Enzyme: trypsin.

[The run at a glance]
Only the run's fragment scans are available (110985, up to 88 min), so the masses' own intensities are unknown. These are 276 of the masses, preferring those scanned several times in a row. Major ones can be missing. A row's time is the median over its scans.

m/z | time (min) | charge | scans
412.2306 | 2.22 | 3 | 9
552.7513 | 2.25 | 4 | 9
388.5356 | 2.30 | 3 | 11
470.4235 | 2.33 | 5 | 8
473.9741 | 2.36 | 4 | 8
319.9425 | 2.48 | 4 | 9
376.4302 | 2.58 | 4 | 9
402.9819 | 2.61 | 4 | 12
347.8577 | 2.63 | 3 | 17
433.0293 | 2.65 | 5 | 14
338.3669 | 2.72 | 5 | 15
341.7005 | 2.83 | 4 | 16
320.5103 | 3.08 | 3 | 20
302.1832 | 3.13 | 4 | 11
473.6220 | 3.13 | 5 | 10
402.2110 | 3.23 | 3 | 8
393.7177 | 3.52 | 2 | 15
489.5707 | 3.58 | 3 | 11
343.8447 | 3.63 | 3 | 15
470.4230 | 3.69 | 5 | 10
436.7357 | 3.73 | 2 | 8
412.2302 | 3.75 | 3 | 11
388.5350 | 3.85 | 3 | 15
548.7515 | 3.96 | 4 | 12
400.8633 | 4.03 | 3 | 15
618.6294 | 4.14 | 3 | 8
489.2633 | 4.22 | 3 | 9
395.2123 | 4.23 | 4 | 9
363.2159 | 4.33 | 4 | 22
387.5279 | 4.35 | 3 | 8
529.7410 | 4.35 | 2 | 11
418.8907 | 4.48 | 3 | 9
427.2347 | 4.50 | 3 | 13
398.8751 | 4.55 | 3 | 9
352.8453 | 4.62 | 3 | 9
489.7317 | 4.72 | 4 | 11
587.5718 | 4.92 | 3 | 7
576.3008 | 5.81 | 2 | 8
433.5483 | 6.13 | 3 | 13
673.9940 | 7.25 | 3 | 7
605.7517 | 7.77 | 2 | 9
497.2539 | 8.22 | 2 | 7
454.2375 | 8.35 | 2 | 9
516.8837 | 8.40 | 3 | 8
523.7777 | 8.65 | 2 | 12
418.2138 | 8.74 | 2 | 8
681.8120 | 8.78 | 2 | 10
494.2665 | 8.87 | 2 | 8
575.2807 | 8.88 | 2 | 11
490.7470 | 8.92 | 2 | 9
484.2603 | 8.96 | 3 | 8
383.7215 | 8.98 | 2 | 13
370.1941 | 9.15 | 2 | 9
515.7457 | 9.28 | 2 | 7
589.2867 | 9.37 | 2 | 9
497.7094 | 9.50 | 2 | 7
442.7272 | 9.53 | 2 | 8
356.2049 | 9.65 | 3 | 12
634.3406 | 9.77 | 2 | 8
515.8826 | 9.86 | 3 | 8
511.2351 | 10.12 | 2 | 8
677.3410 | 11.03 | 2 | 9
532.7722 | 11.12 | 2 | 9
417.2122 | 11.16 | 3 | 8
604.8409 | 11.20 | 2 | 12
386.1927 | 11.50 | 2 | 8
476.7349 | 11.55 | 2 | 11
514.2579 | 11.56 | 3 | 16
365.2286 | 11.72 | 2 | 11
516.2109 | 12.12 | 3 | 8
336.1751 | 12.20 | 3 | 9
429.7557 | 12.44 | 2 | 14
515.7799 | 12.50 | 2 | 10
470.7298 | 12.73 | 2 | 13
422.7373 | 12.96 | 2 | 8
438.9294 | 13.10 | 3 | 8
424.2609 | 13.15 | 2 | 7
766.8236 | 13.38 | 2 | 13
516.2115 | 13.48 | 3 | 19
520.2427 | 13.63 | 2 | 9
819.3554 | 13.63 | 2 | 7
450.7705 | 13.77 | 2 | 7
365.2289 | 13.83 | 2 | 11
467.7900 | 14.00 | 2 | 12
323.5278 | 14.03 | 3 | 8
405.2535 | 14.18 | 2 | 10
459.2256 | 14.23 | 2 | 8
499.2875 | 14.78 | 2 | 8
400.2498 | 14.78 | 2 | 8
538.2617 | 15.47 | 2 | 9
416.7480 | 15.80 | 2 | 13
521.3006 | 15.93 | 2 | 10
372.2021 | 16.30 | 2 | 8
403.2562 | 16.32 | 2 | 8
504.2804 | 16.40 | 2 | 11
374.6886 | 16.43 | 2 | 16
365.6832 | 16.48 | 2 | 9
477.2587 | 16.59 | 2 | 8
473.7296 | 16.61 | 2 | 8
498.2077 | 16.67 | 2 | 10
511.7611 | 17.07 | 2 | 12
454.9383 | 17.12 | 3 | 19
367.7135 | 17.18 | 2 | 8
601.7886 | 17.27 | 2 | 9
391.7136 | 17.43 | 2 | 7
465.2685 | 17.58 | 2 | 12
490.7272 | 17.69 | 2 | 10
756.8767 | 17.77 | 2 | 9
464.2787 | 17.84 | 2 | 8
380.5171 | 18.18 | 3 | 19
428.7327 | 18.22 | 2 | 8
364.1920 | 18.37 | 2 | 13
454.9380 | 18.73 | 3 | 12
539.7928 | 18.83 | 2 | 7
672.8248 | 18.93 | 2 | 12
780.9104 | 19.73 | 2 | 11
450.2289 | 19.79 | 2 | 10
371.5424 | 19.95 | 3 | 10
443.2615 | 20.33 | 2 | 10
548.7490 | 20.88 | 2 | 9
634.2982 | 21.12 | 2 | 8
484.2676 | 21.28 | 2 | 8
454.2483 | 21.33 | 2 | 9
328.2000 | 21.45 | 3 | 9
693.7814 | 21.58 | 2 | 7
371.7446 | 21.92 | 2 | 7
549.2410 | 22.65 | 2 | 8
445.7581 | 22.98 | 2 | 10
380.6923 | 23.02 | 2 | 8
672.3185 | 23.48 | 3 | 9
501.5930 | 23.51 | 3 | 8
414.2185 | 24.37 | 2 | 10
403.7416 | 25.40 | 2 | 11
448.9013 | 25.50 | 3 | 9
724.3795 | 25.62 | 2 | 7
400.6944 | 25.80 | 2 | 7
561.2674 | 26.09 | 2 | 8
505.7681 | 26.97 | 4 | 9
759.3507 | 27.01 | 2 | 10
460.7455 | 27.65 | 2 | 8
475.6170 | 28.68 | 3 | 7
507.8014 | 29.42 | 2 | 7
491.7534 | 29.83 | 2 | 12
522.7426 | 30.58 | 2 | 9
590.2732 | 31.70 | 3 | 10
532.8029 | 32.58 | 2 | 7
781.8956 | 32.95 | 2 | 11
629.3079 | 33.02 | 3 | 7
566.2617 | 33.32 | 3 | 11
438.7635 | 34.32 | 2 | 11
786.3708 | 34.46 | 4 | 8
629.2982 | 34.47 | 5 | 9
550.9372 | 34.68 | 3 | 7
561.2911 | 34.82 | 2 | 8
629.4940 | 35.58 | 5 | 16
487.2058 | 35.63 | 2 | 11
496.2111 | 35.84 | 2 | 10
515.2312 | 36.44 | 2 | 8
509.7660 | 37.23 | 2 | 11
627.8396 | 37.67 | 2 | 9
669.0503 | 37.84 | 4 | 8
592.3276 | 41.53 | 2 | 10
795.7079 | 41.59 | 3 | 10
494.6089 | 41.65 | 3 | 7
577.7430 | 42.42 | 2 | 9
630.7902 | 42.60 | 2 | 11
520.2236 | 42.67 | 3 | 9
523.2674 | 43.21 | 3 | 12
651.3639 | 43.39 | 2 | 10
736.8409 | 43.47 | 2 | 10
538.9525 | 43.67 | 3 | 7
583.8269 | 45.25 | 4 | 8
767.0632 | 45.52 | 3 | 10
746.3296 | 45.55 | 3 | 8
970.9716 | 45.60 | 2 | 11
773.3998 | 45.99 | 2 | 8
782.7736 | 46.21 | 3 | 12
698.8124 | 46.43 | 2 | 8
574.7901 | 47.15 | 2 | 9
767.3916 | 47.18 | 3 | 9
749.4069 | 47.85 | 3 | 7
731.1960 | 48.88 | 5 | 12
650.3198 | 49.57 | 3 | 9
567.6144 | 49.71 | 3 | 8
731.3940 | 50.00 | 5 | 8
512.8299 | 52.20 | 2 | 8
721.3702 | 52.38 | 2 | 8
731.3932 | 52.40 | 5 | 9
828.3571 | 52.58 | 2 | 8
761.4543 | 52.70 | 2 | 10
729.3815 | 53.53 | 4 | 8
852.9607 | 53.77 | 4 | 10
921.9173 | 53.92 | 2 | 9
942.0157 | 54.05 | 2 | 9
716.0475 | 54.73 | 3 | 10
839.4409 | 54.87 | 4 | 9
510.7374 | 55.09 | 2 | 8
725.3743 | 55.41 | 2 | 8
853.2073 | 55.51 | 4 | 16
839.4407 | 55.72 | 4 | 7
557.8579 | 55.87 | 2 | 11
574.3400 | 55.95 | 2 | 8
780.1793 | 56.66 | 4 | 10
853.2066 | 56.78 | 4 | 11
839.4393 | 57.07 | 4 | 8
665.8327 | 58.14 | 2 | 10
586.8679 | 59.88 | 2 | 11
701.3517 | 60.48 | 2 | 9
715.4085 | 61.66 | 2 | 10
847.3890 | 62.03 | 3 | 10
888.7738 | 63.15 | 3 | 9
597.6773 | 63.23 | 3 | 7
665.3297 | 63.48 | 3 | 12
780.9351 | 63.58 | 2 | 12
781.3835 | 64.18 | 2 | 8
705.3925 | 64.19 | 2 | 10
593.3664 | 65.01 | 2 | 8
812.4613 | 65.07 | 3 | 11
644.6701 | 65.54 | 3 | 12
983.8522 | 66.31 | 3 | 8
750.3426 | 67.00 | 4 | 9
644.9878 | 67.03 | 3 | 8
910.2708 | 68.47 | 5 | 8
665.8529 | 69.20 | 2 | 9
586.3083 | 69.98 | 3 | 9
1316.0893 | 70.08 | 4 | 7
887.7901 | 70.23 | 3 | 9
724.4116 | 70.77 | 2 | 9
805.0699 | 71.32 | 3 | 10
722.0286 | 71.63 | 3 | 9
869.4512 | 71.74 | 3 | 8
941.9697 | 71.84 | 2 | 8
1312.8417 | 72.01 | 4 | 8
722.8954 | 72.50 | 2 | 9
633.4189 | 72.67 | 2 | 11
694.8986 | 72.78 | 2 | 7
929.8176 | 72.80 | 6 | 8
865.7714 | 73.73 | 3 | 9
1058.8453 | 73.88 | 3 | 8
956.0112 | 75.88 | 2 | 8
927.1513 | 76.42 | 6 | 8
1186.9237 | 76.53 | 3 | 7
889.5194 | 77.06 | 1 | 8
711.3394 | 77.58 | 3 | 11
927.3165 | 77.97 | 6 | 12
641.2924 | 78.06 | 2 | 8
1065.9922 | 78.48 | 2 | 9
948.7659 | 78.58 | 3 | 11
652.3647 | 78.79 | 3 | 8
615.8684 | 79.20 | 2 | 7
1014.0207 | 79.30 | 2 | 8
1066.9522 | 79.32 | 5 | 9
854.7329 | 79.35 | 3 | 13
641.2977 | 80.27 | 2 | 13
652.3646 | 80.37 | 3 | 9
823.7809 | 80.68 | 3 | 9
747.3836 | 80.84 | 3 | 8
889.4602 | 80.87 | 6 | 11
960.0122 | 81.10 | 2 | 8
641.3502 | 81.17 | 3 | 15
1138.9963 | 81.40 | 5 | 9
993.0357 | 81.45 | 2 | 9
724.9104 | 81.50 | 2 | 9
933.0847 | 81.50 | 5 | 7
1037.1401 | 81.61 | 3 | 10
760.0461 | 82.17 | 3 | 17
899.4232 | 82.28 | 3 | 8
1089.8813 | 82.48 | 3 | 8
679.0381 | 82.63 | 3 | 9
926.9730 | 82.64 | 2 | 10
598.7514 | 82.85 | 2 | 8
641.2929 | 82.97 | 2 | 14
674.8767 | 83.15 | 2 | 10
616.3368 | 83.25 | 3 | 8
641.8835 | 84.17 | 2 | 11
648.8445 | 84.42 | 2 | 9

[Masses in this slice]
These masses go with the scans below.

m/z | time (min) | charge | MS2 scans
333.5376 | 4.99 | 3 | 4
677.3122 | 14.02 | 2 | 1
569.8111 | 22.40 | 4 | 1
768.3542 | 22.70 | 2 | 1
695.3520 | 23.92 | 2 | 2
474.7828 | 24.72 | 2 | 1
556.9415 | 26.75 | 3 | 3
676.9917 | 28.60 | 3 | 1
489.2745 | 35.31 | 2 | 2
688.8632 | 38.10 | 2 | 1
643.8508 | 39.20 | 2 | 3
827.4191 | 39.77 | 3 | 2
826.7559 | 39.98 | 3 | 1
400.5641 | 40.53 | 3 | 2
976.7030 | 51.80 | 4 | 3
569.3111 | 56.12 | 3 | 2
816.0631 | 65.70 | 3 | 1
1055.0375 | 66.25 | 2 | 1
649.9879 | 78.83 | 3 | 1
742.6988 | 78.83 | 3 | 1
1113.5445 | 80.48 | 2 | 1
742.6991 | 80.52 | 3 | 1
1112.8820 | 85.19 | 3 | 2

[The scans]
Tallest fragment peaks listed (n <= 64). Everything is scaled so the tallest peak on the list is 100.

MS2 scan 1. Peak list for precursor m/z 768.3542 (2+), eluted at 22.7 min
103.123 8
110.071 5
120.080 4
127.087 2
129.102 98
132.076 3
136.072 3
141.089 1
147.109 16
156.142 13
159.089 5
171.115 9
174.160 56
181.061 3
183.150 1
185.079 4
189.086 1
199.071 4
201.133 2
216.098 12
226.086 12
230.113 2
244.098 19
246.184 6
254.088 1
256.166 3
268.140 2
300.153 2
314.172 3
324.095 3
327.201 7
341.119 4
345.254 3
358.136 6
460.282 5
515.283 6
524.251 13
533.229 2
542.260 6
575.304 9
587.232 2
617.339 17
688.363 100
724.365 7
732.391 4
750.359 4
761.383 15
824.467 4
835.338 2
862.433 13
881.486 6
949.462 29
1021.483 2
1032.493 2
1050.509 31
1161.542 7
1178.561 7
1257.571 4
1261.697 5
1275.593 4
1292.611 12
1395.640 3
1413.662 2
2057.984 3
Ions assigned:
ion	m/z
y(2) +VK	246.184
y(3) +V	345.254
y(4) +D	460.282
y(5) +D	575.304
y(6) +W	761.383
y(7) +T	862.433
y(8) +S	949.462
y(9) +T	1050.509
y(10) +Q	1178.561
y(11) +N	1292.611
b(3) +NEN	358.136
y(1)-H2O	129.102
y(9)-H2O	1032.493
y(10)-NH3	1161.542
y(11)-NH3	1275.593
a(2)	216.098
internal DVV	314.172
imm W	159.089
Putative peptide: NENQTSTWDDVVK - confident

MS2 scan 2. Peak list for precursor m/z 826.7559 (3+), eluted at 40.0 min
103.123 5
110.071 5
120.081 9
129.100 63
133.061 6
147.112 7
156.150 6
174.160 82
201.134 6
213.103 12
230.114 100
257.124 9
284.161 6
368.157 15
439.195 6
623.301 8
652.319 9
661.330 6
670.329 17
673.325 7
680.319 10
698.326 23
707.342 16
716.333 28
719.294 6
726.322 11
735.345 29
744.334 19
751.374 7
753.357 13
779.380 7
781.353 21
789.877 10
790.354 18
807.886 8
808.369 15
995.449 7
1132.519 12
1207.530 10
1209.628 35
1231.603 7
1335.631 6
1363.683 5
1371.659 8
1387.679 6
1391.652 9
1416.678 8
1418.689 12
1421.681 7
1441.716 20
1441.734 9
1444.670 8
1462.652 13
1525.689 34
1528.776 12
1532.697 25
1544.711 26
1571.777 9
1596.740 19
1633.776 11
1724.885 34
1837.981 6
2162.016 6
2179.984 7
Ions assigned:
ion	m/z
y(1) +K	147.112
y(8)	995.449
y(9) +H	1132.519
y(10) +V	1231.603
y(12) +PI	1441.734
y(13) +S	1528.776
y(15) +PV	1724.885
y(16) +I	1837.981
b(2) +QQ	257.124
y(6)-NH3	735.345
b(3)-NH3	368.157
b(4)-NH3	439.195
b(6)-H2O	623.301
imm H	110.071
imm F	120.081
Putative peptide: QQQAGQIPVSPIVHDQDTFELK - fairly confident

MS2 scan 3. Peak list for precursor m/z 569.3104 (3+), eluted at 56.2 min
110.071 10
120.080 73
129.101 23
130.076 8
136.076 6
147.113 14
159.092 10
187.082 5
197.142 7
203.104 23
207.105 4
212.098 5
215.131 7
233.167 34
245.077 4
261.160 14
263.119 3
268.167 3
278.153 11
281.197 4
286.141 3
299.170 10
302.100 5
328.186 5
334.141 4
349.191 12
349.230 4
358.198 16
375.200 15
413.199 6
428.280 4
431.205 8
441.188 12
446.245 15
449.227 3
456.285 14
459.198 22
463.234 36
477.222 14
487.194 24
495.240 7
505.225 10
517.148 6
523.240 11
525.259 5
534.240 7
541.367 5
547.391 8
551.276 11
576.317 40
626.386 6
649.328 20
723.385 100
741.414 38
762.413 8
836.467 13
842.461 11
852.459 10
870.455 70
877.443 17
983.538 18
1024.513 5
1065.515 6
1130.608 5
Ions assigned:
ion	m/z
y(1) +K	147.113
y(2) +M	278.153
y(3) +A	349.191
y(4) +N	463.234
y(5) +I	576.317
y(6) +F	723.385
y(7) +I	836.467
b(4)	456.285
b(6) +LG	626.386
b(7) +D	741.414
b(8) +E	870.455
b(9) +I	983.538
b(10) +F	1130.608
y(1)-H2O	129.101
a(8)	842.461
internal IF-CO	233.167
internal DE	245.077
internal IF	261.160
internal LGD	286.141
internal INA	299.170
internal GDE	302.100
internal LDV	328.186
internal FIN	375.200
imm F	120.080
Putative peptide: KLDVLGDEIFINAMK - confident

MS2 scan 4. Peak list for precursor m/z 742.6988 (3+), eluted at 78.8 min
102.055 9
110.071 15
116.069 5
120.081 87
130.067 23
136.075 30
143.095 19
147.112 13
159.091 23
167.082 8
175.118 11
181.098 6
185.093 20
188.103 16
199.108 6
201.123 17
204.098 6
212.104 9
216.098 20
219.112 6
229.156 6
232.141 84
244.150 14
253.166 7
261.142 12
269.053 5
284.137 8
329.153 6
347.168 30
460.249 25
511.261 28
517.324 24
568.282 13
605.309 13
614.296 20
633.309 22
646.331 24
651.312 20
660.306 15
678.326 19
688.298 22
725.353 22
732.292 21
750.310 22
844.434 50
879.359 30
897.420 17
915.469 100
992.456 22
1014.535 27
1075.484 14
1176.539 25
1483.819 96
Ions assigned:
ion	m/z
y(1) +R	175.118
y(2) +G	232.141
y(3) +D	347.168
y(4) +L	460.249
y(5) +W	646.331
y(7) +TP	844.434
y(8) +A	915.469
y(9) +V	1014.535
b(7)	750.310
y(3)-H2O	329.153
b(7)-H2O	732.292
b(8)-H2O	879.359
b(9)-H2O	992.456
internal TP-H2O	181.098
internal TN-CO	188.103
internal TP	199.108
internal TV	201.123
internal TN	216.098
internal PW	284.137
imm F	120.081
imm W	159.091
Putative peptide: DTNGSQFFITTVATPWLDGR - fairly confident; NTNGSQFFITTVATPWLDGR at M+1 - doubtful

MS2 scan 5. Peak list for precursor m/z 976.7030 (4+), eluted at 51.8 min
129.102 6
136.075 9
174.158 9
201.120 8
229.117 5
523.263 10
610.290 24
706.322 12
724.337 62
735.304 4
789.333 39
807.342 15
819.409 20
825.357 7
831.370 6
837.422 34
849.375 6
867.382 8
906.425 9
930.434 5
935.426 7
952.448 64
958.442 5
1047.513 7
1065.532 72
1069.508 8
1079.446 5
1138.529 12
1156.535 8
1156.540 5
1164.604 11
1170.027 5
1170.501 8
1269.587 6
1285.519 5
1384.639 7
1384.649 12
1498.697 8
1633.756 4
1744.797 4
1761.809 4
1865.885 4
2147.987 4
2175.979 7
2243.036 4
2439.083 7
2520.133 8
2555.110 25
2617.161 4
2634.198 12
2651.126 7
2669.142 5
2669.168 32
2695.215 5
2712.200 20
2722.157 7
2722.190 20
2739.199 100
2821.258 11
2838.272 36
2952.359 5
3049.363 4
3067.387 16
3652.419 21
Ions assigned:
ion	m/z
y(4)	523.263
y(5) +S	610.290
y(6) +N	724.337
y(7) +I	837.422
y(8) +D	952.448
y(9) +L	1065.532
y(10) +V	1164.604
y(16)	1865.885
y(19) +TFE	2243.036
y(22) +GGY	2520.133
b(7)	706.322
b(8) +I	819.409
b(10) +SY	1069.508
b(11) +S	1156.540
b(13) +LD	1384.649
b(15) +GG	1498.697
b(16)²⁺ +Y	831.370
b(20)	2175.979
b(21)²⁺ +Y	1170.027
b(23) +TD	2555.110
b(24) +N	2669.142
b(27) +AVL	2952.359
b(28) +D	3067.387
y(8)-NH3	935.426
y(9)-H2O	1047.513
y(23)-H2O	2617.161
b(11)-H2O	1138.529
b(17)-H2O	1744.797
b(24)-H2O	2651.126
b(25)-H2O	2722.190
b(26)-H2O	2821.258
b(28)-H2O	3049.363
a(20)	2147.987
internal LD	229.117
imm Y	136.075
Putative peptide: GPSQAQHISYSLDGGYTFEHYTDNAVLDINSSNFR - confident

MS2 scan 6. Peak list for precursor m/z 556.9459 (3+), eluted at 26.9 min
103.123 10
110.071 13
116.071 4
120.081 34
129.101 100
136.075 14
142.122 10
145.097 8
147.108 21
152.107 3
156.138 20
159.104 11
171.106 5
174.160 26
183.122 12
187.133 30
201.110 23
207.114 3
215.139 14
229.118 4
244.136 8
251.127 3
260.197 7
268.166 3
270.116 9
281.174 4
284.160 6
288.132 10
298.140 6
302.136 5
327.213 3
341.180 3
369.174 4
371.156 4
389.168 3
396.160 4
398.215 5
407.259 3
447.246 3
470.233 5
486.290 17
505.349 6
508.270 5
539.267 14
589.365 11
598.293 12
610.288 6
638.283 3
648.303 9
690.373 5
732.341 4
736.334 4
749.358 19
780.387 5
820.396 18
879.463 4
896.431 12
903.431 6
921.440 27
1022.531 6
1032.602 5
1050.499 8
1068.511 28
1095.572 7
Ions assigned:
ion	m/z
y(3) +NHK	398.215
y(6) +TSY	749.358
y(7) +A	820.396
y(8) +T	921.440
y(9) +F	1068.511
b(2) +IT	215.139
y(1)-H2O	129.101
y(8)-H2O	903.431
y(9)-H2O	1050.499
b(3)-H2O	268.166
internal TAE	302.136
internal TAES	389.168
imm H	110.071
imm F	120.081
imm Y	136.075
Putative peptide: ITAESVFTATSYNHK - confident

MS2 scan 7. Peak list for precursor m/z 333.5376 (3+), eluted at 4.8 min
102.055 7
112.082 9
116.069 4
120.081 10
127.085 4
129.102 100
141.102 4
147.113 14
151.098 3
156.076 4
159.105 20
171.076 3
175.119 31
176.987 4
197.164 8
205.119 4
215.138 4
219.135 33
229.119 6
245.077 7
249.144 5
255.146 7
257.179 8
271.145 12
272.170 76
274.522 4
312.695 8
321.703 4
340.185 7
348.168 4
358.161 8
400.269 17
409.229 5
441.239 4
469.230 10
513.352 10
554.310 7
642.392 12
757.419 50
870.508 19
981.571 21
Ions assigned:
ion	m/z
y(1) +R	175.119
y(2) +P	272.170
y(3) +K	400.269
y(4) +L	513.352
y(4)²⁺	257.179
y(5) +E	642.392
y(5)²⁺	321.703
y(6) +D	757.419
y(7) +I	870.508
y(2)-NH3	255.146
y(5)-H2O²⁺	312.695
b(3)-NH3	340.185
b(4)-NH3	469.230
internal ID	229.119
internal DE	245.077
internal IDE	358.161
imm E	102.055
Putative peptide: KIDELKPR - confident

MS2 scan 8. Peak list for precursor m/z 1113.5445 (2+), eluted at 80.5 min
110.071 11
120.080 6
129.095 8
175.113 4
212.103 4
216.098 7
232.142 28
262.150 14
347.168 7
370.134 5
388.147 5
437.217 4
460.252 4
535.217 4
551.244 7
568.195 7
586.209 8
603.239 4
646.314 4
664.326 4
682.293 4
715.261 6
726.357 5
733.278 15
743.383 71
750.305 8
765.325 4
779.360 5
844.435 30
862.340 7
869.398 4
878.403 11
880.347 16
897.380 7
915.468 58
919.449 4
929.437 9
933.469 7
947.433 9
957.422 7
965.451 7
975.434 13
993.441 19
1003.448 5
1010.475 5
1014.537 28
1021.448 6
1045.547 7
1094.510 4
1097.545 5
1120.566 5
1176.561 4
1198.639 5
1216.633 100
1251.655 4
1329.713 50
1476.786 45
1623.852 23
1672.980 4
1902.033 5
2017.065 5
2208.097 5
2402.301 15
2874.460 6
Same neutral mass as scan 4, in a different charge state, but 2 min later. The peaks in common include that scan's b(7), y(2), y(3), y(4), y(7), y(8) and y(9).
Ions assigned:
ion	m/z
y(2) +GR	232.142
y(3) +D	347.168
y(4) +L	460.252
y(6) +PW	743.383
y(7) +T	844.435
y(8) +A	915.468
y(9) +V	1014.537
y(11) +TT	1216.633
y(12) +I	1329.713
y(13) +F	1476.786
y(14) +F	1623.852
b(4)	388.147
b(6) +SQ	603.239
b(7) +F	750.305
b(8) +F	897.380
y(6)-NH3	726.357
b(4)-H2O	370.134
b(6)-NH3	586.209
b(7)-NH3	733.278
b(8)-NH3	880.347
b(9)-NH3	993.441
internal TN	216.098
imm F	120.080
Putative peptide: DTNGSQFFITTVATPWLDGR - confident

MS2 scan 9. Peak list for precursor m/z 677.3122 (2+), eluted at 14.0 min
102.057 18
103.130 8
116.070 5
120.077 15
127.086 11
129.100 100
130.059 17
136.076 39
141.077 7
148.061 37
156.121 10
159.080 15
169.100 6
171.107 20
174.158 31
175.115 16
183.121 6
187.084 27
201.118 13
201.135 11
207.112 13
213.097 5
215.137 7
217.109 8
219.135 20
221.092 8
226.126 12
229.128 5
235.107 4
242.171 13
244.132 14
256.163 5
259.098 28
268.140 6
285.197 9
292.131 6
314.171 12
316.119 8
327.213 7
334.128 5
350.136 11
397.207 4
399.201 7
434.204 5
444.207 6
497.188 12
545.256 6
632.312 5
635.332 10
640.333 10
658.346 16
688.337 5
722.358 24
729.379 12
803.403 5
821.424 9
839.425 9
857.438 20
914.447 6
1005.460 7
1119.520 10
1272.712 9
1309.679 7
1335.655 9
Ions assigned:
ion	m/z
y(1) +E	148.061
y(3) +GE	334.128
y(4) +Y	497.188
b(2) +DK	244.132
b(4) +AE	444.207
b(5) +T	545.256
b(6) +L	658.346
b(7) +A	729.379
b(8) +Q	857.438
y(3)-H2O	316.119
b(6)-H2O	640.333
b(8)-H2O	839.425
internal YGE	350.136
imm E	102.057
imm Y	136.076
Putative peptide: DKAETLAQYGEE - confident

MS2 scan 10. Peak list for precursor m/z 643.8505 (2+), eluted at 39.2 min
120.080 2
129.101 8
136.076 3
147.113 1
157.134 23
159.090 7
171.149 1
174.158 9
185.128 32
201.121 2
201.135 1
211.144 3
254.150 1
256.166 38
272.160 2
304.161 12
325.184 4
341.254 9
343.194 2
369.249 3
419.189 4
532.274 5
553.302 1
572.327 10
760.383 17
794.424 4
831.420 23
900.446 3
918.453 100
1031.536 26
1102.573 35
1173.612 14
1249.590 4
Ions assigned:
ion	m/z
y(2) +ER	304.161
y(3) +D	419.189
y(4) +I	532.274
y(6) +DL	760.383
y(7) +A	831.420
y(8) +S	918.453
y(9) +I	1031.536
y(10) +A	1102.573
y(11) +A	1173.612
b(2) +IA	185.128
b(3) +A	256.166
b(4) +I	369.249
y(8)-H2O	900.446
a(2)	157.134
a(4)	341.254
internal IS	201.121
internal AIS-H2O	254.150
internal AIS	272.160
Putative peptide: IAAISADLIDER - confident

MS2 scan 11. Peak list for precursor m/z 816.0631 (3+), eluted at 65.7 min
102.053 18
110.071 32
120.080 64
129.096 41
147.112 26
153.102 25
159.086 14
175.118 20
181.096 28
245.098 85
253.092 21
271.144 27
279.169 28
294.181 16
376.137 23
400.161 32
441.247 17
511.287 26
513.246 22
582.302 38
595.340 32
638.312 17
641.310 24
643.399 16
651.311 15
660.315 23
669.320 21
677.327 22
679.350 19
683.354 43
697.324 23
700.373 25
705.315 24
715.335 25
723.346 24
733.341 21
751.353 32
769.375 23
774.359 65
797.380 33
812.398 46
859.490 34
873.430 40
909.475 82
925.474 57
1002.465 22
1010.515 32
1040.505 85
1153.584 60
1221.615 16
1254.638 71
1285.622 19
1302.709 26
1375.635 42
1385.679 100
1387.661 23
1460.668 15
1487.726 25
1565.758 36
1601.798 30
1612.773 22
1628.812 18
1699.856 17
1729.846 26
Ions assigned:
ion	m/z
y(1) +K	147.112
y(2) +F	294.181
y(3) +F	441.247
y(7)	909.475
y(8) +T	1010.515
y(11) +GAM(+15.99)	1285.622
b(2) +DH	253.092
b(3) +F	400.161
b(4) +I	513.246
b(5) +F	660.315
b(6) +N	774.359
b(7) +V	873.430
b(8) +E	1002.465
y(11)-CH4SO	1221.615
imm H	110.071
imm F	120.080
Putative peptide: DHFIFNVESAGAM(+15.99)TPEEIFFK at M+1 - fairly confident

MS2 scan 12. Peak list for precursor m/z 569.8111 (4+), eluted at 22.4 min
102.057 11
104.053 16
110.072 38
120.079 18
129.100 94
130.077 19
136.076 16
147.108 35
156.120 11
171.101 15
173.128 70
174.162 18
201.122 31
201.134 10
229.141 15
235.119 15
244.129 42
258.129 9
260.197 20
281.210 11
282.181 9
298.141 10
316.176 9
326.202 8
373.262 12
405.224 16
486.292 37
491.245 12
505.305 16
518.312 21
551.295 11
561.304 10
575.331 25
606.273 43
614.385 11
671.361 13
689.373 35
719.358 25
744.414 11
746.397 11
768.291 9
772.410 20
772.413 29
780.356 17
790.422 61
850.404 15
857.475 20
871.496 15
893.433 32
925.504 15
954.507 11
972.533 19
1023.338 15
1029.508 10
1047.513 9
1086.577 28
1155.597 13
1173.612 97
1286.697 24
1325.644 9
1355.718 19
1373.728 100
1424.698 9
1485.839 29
Ions assigned:
ion	m/z
y(2) +LK	260.197
y(4) +PE	486.292
y(5) +K	614.385
y(7) +QE	871.496
y(8) +T	972.533
y(9) +N	1086.577
y(10) +S	1173.612
y(11) +I	1286.697
y(12) +S	1373.728
b(2) +HP	235.119
b(4) +VA	405.224
b(5) +L	518.312
b(6) +G	575.331
b(7) +N	689.373
b(8) +T	790.422
y(10)-H2O	1155.597
y(12)-H2O	1355.718
b(3)-H2O	316.176
b(7)-H2O	671.361
b(8)-H2O	772.410
internal LS-CO	173.128
internal LS	201.122
imm E	102.057
imm H	110.072
Putative peptide: HPVALGNTLSISNTQEKPELK - confident

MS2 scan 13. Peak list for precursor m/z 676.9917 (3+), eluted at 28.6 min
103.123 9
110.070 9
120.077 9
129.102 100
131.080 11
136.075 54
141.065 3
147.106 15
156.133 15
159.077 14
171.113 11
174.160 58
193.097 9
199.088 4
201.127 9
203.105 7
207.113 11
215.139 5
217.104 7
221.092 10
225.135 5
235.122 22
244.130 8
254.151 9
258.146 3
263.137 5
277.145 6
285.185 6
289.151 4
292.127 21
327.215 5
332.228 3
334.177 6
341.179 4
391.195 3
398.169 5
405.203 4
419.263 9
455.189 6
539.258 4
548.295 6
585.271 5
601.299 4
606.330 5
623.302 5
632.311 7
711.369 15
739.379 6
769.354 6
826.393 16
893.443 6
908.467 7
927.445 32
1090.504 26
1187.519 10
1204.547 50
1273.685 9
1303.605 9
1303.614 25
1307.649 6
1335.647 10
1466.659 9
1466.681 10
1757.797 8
Ions assigned:
ion	m/z
y(3) +GKK	332.228
y(4) +S	419.263
y(5) +E	548.295
y(6) +Y	711.369
y(7) +D	826.393
y(8) +T	927.445
y(9) +Y	1090.504
y(10) +N	1204.547
y(11) +V	1303.614
y(12) +Y	1466.681
y(13)²⁺ +A	769.354
y(15) +GY	1757.797
b(2) +AS	159.077
y(1)-H2O	129.102
y(4)-H2O²⁺	201.127
y(10)-NH3	1187.519
b(2)-H2O	141.065
b(3)-H2O	254.151
a(2)	131.080
internal SLG	258.146
internal GYA	292.127
internal LGY	334.177
internal YAY	398.169
internal GYAY	455.189
imm Y	136.075
Putative peptide: ASLGYAYVNYTDYESGKK - confident

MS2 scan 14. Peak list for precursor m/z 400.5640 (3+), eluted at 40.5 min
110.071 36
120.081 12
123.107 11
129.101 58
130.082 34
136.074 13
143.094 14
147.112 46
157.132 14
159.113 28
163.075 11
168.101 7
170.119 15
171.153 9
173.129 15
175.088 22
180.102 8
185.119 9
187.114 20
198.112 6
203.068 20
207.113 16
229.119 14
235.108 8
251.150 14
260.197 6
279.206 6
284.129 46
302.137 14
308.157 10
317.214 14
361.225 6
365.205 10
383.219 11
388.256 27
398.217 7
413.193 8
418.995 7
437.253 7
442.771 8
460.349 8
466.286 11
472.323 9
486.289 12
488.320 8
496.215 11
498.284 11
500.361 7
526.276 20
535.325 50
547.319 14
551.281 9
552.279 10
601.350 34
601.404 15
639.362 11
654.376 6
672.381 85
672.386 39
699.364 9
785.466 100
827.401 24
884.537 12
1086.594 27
Ions assigned:
ion	m/z
y(1) +K	147.112
y(2) +L	260.197
y(3) +G	317.214
y(3)²⁺	159.113
y(4) +A	388.256
y(5) +F	535.325
y(6) +H	672.381
y(7) +L	785.466
y(8) +V	884.537
y(8)²⁺	442.771
y(9)²⁺ +S	486.289
y(10) +D	1086.594
b(2) +ID	229.119
y(1)-H2O	129.101
internal DS	203.068
internal LH	251.150
internal DSV	302.137
internal LHF	398.217
internal HFAG	413.193
internal SVLH	437.253
imm H	110.071
imm F	120.081
Putative peptide: IDSVLHFAGLK - fairly confident

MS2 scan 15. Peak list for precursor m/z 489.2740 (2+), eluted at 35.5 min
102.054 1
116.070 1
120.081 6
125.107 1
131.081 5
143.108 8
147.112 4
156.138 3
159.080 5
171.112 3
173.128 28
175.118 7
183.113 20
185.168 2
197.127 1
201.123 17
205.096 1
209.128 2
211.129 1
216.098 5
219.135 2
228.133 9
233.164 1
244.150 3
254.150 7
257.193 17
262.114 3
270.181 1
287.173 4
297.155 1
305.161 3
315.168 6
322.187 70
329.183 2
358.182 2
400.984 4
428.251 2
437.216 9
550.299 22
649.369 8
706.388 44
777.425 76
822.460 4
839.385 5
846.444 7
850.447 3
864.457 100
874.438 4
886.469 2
Ions assigned:
ion	m/z
y(1) +R	175.118
y(2) +F	322.187
y(3) +D	437.216
y(4) +I	550.299
y(5) +V	649.369
y(6) +G	706.388
y(7) +A	777.425
y(8) +S	864.457
b(2) +IS	201.123
b(4) +AG	329.183
b(5) +V	428.251
y(2)-NH3	305.161
y(8)-H2O	846.444
b(2)-H2O	183.113
b(3)-H2O	254.150
a(2)	173.128
internal SAG	216.098
internal AGV	228.133
internal GVI	270.181
internal SAGV	315.168
imm F	120.081
Putative peptide: ISAGVIDFR - confident

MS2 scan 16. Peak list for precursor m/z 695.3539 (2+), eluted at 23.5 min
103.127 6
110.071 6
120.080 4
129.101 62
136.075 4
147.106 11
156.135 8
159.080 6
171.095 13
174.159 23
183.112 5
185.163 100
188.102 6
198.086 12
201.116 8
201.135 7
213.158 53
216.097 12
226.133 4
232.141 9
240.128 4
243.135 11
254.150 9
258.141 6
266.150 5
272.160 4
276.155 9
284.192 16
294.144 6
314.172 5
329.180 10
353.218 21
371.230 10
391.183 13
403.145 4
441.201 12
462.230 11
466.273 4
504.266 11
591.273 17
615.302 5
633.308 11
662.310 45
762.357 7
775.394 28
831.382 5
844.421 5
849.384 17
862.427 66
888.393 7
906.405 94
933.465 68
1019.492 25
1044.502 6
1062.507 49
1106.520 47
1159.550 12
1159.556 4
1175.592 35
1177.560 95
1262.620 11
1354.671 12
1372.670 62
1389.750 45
Ions assigned:
ion	m/z
y(2) +EK	276.155
y(3) +D	391.183
y(4) +L	504.266
y(5) +E	633.308
y(6) +E	762.357
y(7) +S	849.384
y(8) +G	906.405
y(9) +I	1019.492
y(10) +S	1106.520
y(11) +A	1177.560
b(2) +VI	213.158
b(4) +AS	371.230
y(1)-H2O	129.101
y(5)-H2O	615.302
y(8)-H2O	888.393
y(11)-H2O	1159.550
b(4)-H2O	353.218
a(2)	185.163
internal EL	243.135
internal IAS-H2O	254.150
internal IAS	272.160
internal GSEE	403.145
Putative peptide: VIASIGSEELDEK - fairly confident
Likely interfering peptide: QSLEASLAETEGR, 2+, precursor 695.84. Ions: b(2) 216.097, y(2) 232.141, b(3) 329.180, y(4) 462.230, y(5) 591.273, y(6) 662.310, y(7) 775.394, y(8) 862.427, y(9) 933.465, y(10) 1062.507, y(11) 1175.592, y(12) 1262.620

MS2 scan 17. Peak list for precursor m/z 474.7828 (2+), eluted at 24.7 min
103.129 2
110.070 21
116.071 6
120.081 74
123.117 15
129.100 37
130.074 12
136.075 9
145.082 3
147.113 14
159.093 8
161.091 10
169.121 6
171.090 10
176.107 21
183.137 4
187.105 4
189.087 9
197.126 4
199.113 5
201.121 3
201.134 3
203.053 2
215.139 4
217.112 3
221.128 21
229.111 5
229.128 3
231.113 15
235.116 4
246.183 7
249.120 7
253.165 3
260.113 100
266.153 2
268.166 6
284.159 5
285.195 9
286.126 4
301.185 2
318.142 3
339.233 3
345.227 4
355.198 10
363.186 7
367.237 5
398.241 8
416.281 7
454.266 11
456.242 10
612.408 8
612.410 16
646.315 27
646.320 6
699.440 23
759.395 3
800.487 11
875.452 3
Ions assigned:
ion	m/z
y(1) +K	147.113
y(2) +V	246.183
y(6)	612.408
y(7) +S	699.440
y(8) +T	800.487
b(2) +FT	249.120
b(2)-H2O	231.113
b(3)-H2O	318.142
a(2)	221.128
internal PVA	268.166
internal SPV	284.159
internal SPVA	355.198
internal PVAV	367.237
imm F	120.081
Putative peptide: FTSPVAVVK at M+1 - confident

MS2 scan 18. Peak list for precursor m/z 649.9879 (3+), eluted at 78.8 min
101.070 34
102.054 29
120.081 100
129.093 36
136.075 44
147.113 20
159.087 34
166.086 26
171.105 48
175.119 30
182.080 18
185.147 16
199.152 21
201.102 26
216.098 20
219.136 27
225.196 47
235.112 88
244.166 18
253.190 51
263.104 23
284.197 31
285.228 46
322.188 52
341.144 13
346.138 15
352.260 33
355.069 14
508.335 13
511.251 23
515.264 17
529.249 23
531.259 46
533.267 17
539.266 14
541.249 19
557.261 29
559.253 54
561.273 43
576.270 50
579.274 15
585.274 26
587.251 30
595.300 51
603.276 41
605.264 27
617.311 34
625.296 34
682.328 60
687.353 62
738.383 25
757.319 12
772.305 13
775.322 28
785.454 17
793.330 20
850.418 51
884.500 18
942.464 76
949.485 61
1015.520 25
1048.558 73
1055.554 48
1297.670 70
Ions assigned:
ion	m/z
y(1) +K	147.113
y(4) +NYS	511.251
y(5) +N	625.296
y(6) +I	738.383
y(8) +GF	942.464
y(9) +L	1055.554
b(2) +DF	263.104
b(7)	793.330
b(3)-H2O	346.138
b(7)-H2O	775.322
a(2)	235.112
imm Q	101.070
imm E	102.054
imm F	120.081
imm Y	136.075
Putative peptide: DFTAEQTVLGFINNYSK at M+1 - confident

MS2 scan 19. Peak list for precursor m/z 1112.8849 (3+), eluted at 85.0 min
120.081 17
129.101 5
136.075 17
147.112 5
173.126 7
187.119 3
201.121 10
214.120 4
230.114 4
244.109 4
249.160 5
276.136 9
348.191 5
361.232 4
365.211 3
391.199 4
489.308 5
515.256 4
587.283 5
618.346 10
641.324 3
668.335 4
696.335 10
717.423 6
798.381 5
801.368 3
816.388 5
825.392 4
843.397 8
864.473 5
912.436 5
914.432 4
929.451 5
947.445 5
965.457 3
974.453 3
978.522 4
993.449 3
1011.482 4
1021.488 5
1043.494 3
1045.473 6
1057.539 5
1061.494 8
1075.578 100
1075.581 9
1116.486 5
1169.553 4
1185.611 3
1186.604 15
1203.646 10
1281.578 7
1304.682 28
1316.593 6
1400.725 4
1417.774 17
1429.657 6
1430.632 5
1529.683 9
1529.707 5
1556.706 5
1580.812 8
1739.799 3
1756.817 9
Ions assigned:
ion	m/z
y(1) +K	147.112
y(4) +QTL	489.308
y(5) +E	618.346
y(6) +V	717.423
y(7) +F	864.473
y(8) +N	978.522
y(9) +P	1075.578
y(10) +Q	1203.646
y(11) +T	1304.682
y(12) +L	1417.774
y(13) +Y	1580.812
b(2) +SL	201.121
b(3) +F	348.191
b(6) +QGY	696.335
b(7) +F	843.397
b(9) +SD	1045.473
b(10) +A	1116.486
b(12) +AE	1316.593
b(13) +N	1430.632
b(14) +V	1529.683
b(16) +NL	1756.817
y(1)-H2O	129.101
y(10)-H2O	1185.611
y(10)-NH3	1186.604
y(12)-NH3	1400.725
b(5)-H2O	515.256
b(7)-H2O	825.392
b(8)-H2O	912.436
b(16)-NH3	1739.799
a(2)	173.126
internal NV	214.120
internal TQ	230.114
internal FQ	276.136
internal NLY	391.199
internal PNFVE	587.283
imm F	120.081
imm Y	136.075
Putative peptide: SLFQGYFSDAAENVNLYLTQPNFVEQTLK - confident

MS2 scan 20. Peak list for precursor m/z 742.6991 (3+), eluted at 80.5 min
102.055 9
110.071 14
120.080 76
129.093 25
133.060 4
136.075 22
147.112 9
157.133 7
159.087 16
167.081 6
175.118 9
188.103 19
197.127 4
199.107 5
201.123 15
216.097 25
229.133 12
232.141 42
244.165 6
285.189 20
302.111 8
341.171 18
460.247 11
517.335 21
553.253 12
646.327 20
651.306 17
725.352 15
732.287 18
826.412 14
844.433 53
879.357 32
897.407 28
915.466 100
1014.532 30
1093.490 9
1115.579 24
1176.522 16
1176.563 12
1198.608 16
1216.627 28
Same precursor as scan 4, but 2 min later. The peaks in common include that scan's y(1), y(2), y(4), y(5), y(7), y(8) and y(9).
Ions assigned:
ion	m/z
y(1) +R	175.118
y(2) +G	232.141
y(4) +LD	460.247
y(5) +W	646.327
y(7) +TP	844.433
y(8) +A	915.466
y(9) +V	1014.532
y(10) +T	1115.579
y(11) +T	1216.627
y(7)-H2O	826.412
y(11)-H2O	1198.608
b(7)-H2O	732.287
b(8)-H2O	879.357
b(10)-H2O	1093.490
internal TN-CO	188.103
internal TP	199.107
internal TV	201.123
internal TN	216.097
imm F	120.080
Putative peptide: DTNGSQFFITTVATPWLDGR - tentative; NTNGSQFFITTVATPWLDGR at M+1 - doubtful

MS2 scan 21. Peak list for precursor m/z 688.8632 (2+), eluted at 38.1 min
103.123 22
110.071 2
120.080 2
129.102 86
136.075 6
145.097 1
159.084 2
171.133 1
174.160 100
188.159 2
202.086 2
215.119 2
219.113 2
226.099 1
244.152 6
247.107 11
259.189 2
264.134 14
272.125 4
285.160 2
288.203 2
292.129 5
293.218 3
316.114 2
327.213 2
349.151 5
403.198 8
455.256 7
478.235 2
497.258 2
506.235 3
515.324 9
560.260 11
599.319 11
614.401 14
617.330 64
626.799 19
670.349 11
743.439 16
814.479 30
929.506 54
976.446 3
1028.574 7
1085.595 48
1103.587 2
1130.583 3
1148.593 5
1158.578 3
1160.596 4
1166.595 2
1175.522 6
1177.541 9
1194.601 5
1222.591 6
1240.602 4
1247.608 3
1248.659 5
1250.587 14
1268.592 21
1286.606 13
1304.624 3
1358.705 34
Ions assigned:
ion	m/z
y(2) +LR	288.203
y(5) +VIN	614.401
y(6) +E	743.439
y(7) +A	814.479
y(8) +D	929.506
y(9) +V	1028.574
y(10) +G	1085.595
y(11) +Y	1248.659
b(2) +QY	292.129
b(3) +G	349.151
a(2)	264.134
internal GVD	272.125
internal DAE	316.114
imm Y	136.075
Putative peptide: QYGVDAEVINLR - confident

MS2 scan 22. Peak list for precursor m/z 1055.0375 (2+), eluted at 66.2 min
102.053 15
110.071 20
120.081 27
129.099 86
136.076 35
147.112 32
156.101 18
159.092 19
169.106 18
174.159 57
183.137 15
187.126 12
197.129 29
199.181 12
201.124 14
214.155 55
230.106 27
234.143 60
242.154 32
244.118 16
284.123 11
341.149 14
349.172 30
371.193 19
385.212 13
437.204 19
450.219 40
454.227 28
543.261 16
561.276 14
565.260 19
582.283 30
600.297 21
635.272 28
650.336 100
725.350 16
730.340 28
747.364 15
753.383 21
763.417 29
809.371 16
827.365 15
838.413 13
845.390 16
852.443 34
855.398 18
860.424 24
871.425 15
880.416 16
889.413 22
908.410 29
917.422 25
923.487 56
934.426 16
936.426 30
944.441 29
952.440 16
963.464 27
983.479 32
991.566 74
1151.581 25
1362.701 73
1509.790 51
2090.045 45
Ions assigned:
ion	m/z
y(1) +K	147.112
y(2) +S	234.143
y(3) +N(+0.98)	349.172
y(4) +T	450.219
y(6) +SL	650.336
y(7) +I	763.417
y(13)	1362.701
y(14) +F	1509.790
b(2) +QI	242.154
b(3) +E	371.193
b(5) +TQ	600.297
b(6) +F	747.364
b(4)-H2O	454.227
b(5)-H2O	582.283
b(6)-NH3	730.340
a(2)	214.155
imm E	102.053
imm F	120.081
Putative peptide: QIETQFGSLDNLISLTN(+0.98)SK - confident

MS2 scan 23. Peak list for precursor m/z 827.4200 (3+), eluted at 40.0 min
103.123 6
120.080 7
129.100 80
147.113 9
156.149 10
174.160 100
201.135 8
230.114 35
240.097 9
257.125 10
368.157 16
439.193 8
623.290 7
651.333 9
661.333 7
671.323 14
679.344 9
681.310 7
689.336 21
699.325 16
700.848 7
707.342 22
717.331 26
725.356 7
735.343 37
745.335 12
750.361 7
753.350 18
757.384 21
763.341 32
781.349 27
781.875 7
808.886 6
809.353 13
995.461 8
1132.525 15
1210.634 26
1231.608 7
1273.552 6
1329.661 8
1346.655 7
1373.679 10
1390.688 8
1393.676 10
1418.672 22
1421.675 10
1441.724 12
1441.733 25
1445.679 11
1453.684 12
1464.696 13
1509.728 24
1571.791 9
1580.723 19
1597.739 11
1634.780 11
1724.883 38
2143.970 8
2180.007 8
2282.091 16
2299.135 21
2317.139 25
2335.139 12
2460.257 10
Ions assigned:
ion	m/z
y(1) +K	147.113
y(8)	995.461
y(9) +H	1132.525
y(12) +PIV	1441.733
y(15) +PVS	1724.883
b(2) +QQ	257.125
b(2)-NH3	240.097
b(3)-NH3	368.157
b(4)-NH3	439.193
b(6)-H2O	623.290
imm F	120.080
Putative peptide: QQQAGQIPVSPIVHDQDTFELK at M+2 - tentative; QQQAGQ(+0.98)IPVSPIVHDQDTFELK at M+1 - doubtful; QQQ(+0.98)AGQIPVSPIVHDQDTFELK at M+1 - doubtful; Q(+0.98)QQAGQIPVSPIVHDQDTFELK at M+1 - doubtful

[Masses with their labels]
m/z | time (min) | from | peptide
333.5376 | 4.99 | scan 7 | KIDELKPR
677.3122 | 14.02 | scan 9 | DKAETLAQYGEE
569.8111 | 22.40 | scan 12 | HPVALGNTLSISNTQEKPELK
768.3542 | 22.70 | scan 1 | NENQTSTWDDVVK
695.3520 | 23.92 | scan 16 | VIASIGSEELDEK
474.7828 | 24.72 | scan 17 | FTSPVAVVK at M+1
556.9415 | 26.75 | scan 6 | ITAESVFTATSYNHK
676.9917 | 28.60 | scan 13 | ASLGYAYVNYTDYESGKK
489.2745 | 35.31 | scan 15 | ISAGVIDFR
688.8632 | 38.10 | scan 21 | QYGVDAEVINLR
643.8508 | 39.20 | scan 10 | IAAISADLIDER
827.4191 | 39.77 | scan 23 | QQQAGQIPVSPIVHDQDTFELK at M+2 (uncertain)
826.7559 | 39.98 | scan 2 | QQQAGQIPVSPIVHDQDTFELK
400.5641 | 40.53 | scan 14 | IDSVLHFAGLK
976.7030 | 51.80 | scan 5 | GPSQAQHISYSLDGGYTFEHYTDNAVLDINSSNFR
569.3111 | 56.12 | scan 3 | KLDVLGDEIFINAMK
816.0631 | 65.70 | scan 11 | DHFIFNVESAGAM(+15.99)TPEEIFFK at M+1
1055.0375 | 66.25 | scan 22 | QIETQFGSLDNLISLTN(+0.98)SK
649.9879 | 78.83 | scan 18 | DFTAEQTVLGFINNYSK at M+1
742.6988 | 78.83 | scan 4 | DTNGSQFFITTVATPWLDGR
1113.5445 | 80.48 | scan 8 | DTNGSQFFITTVATPWLDGR
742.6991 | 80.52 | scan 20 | DTNGSQFFITTVATPWLDGR (uncertain)
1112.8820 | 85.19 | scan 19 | SLFQGYFSDAAENVNLYLTQPNFVEQTLK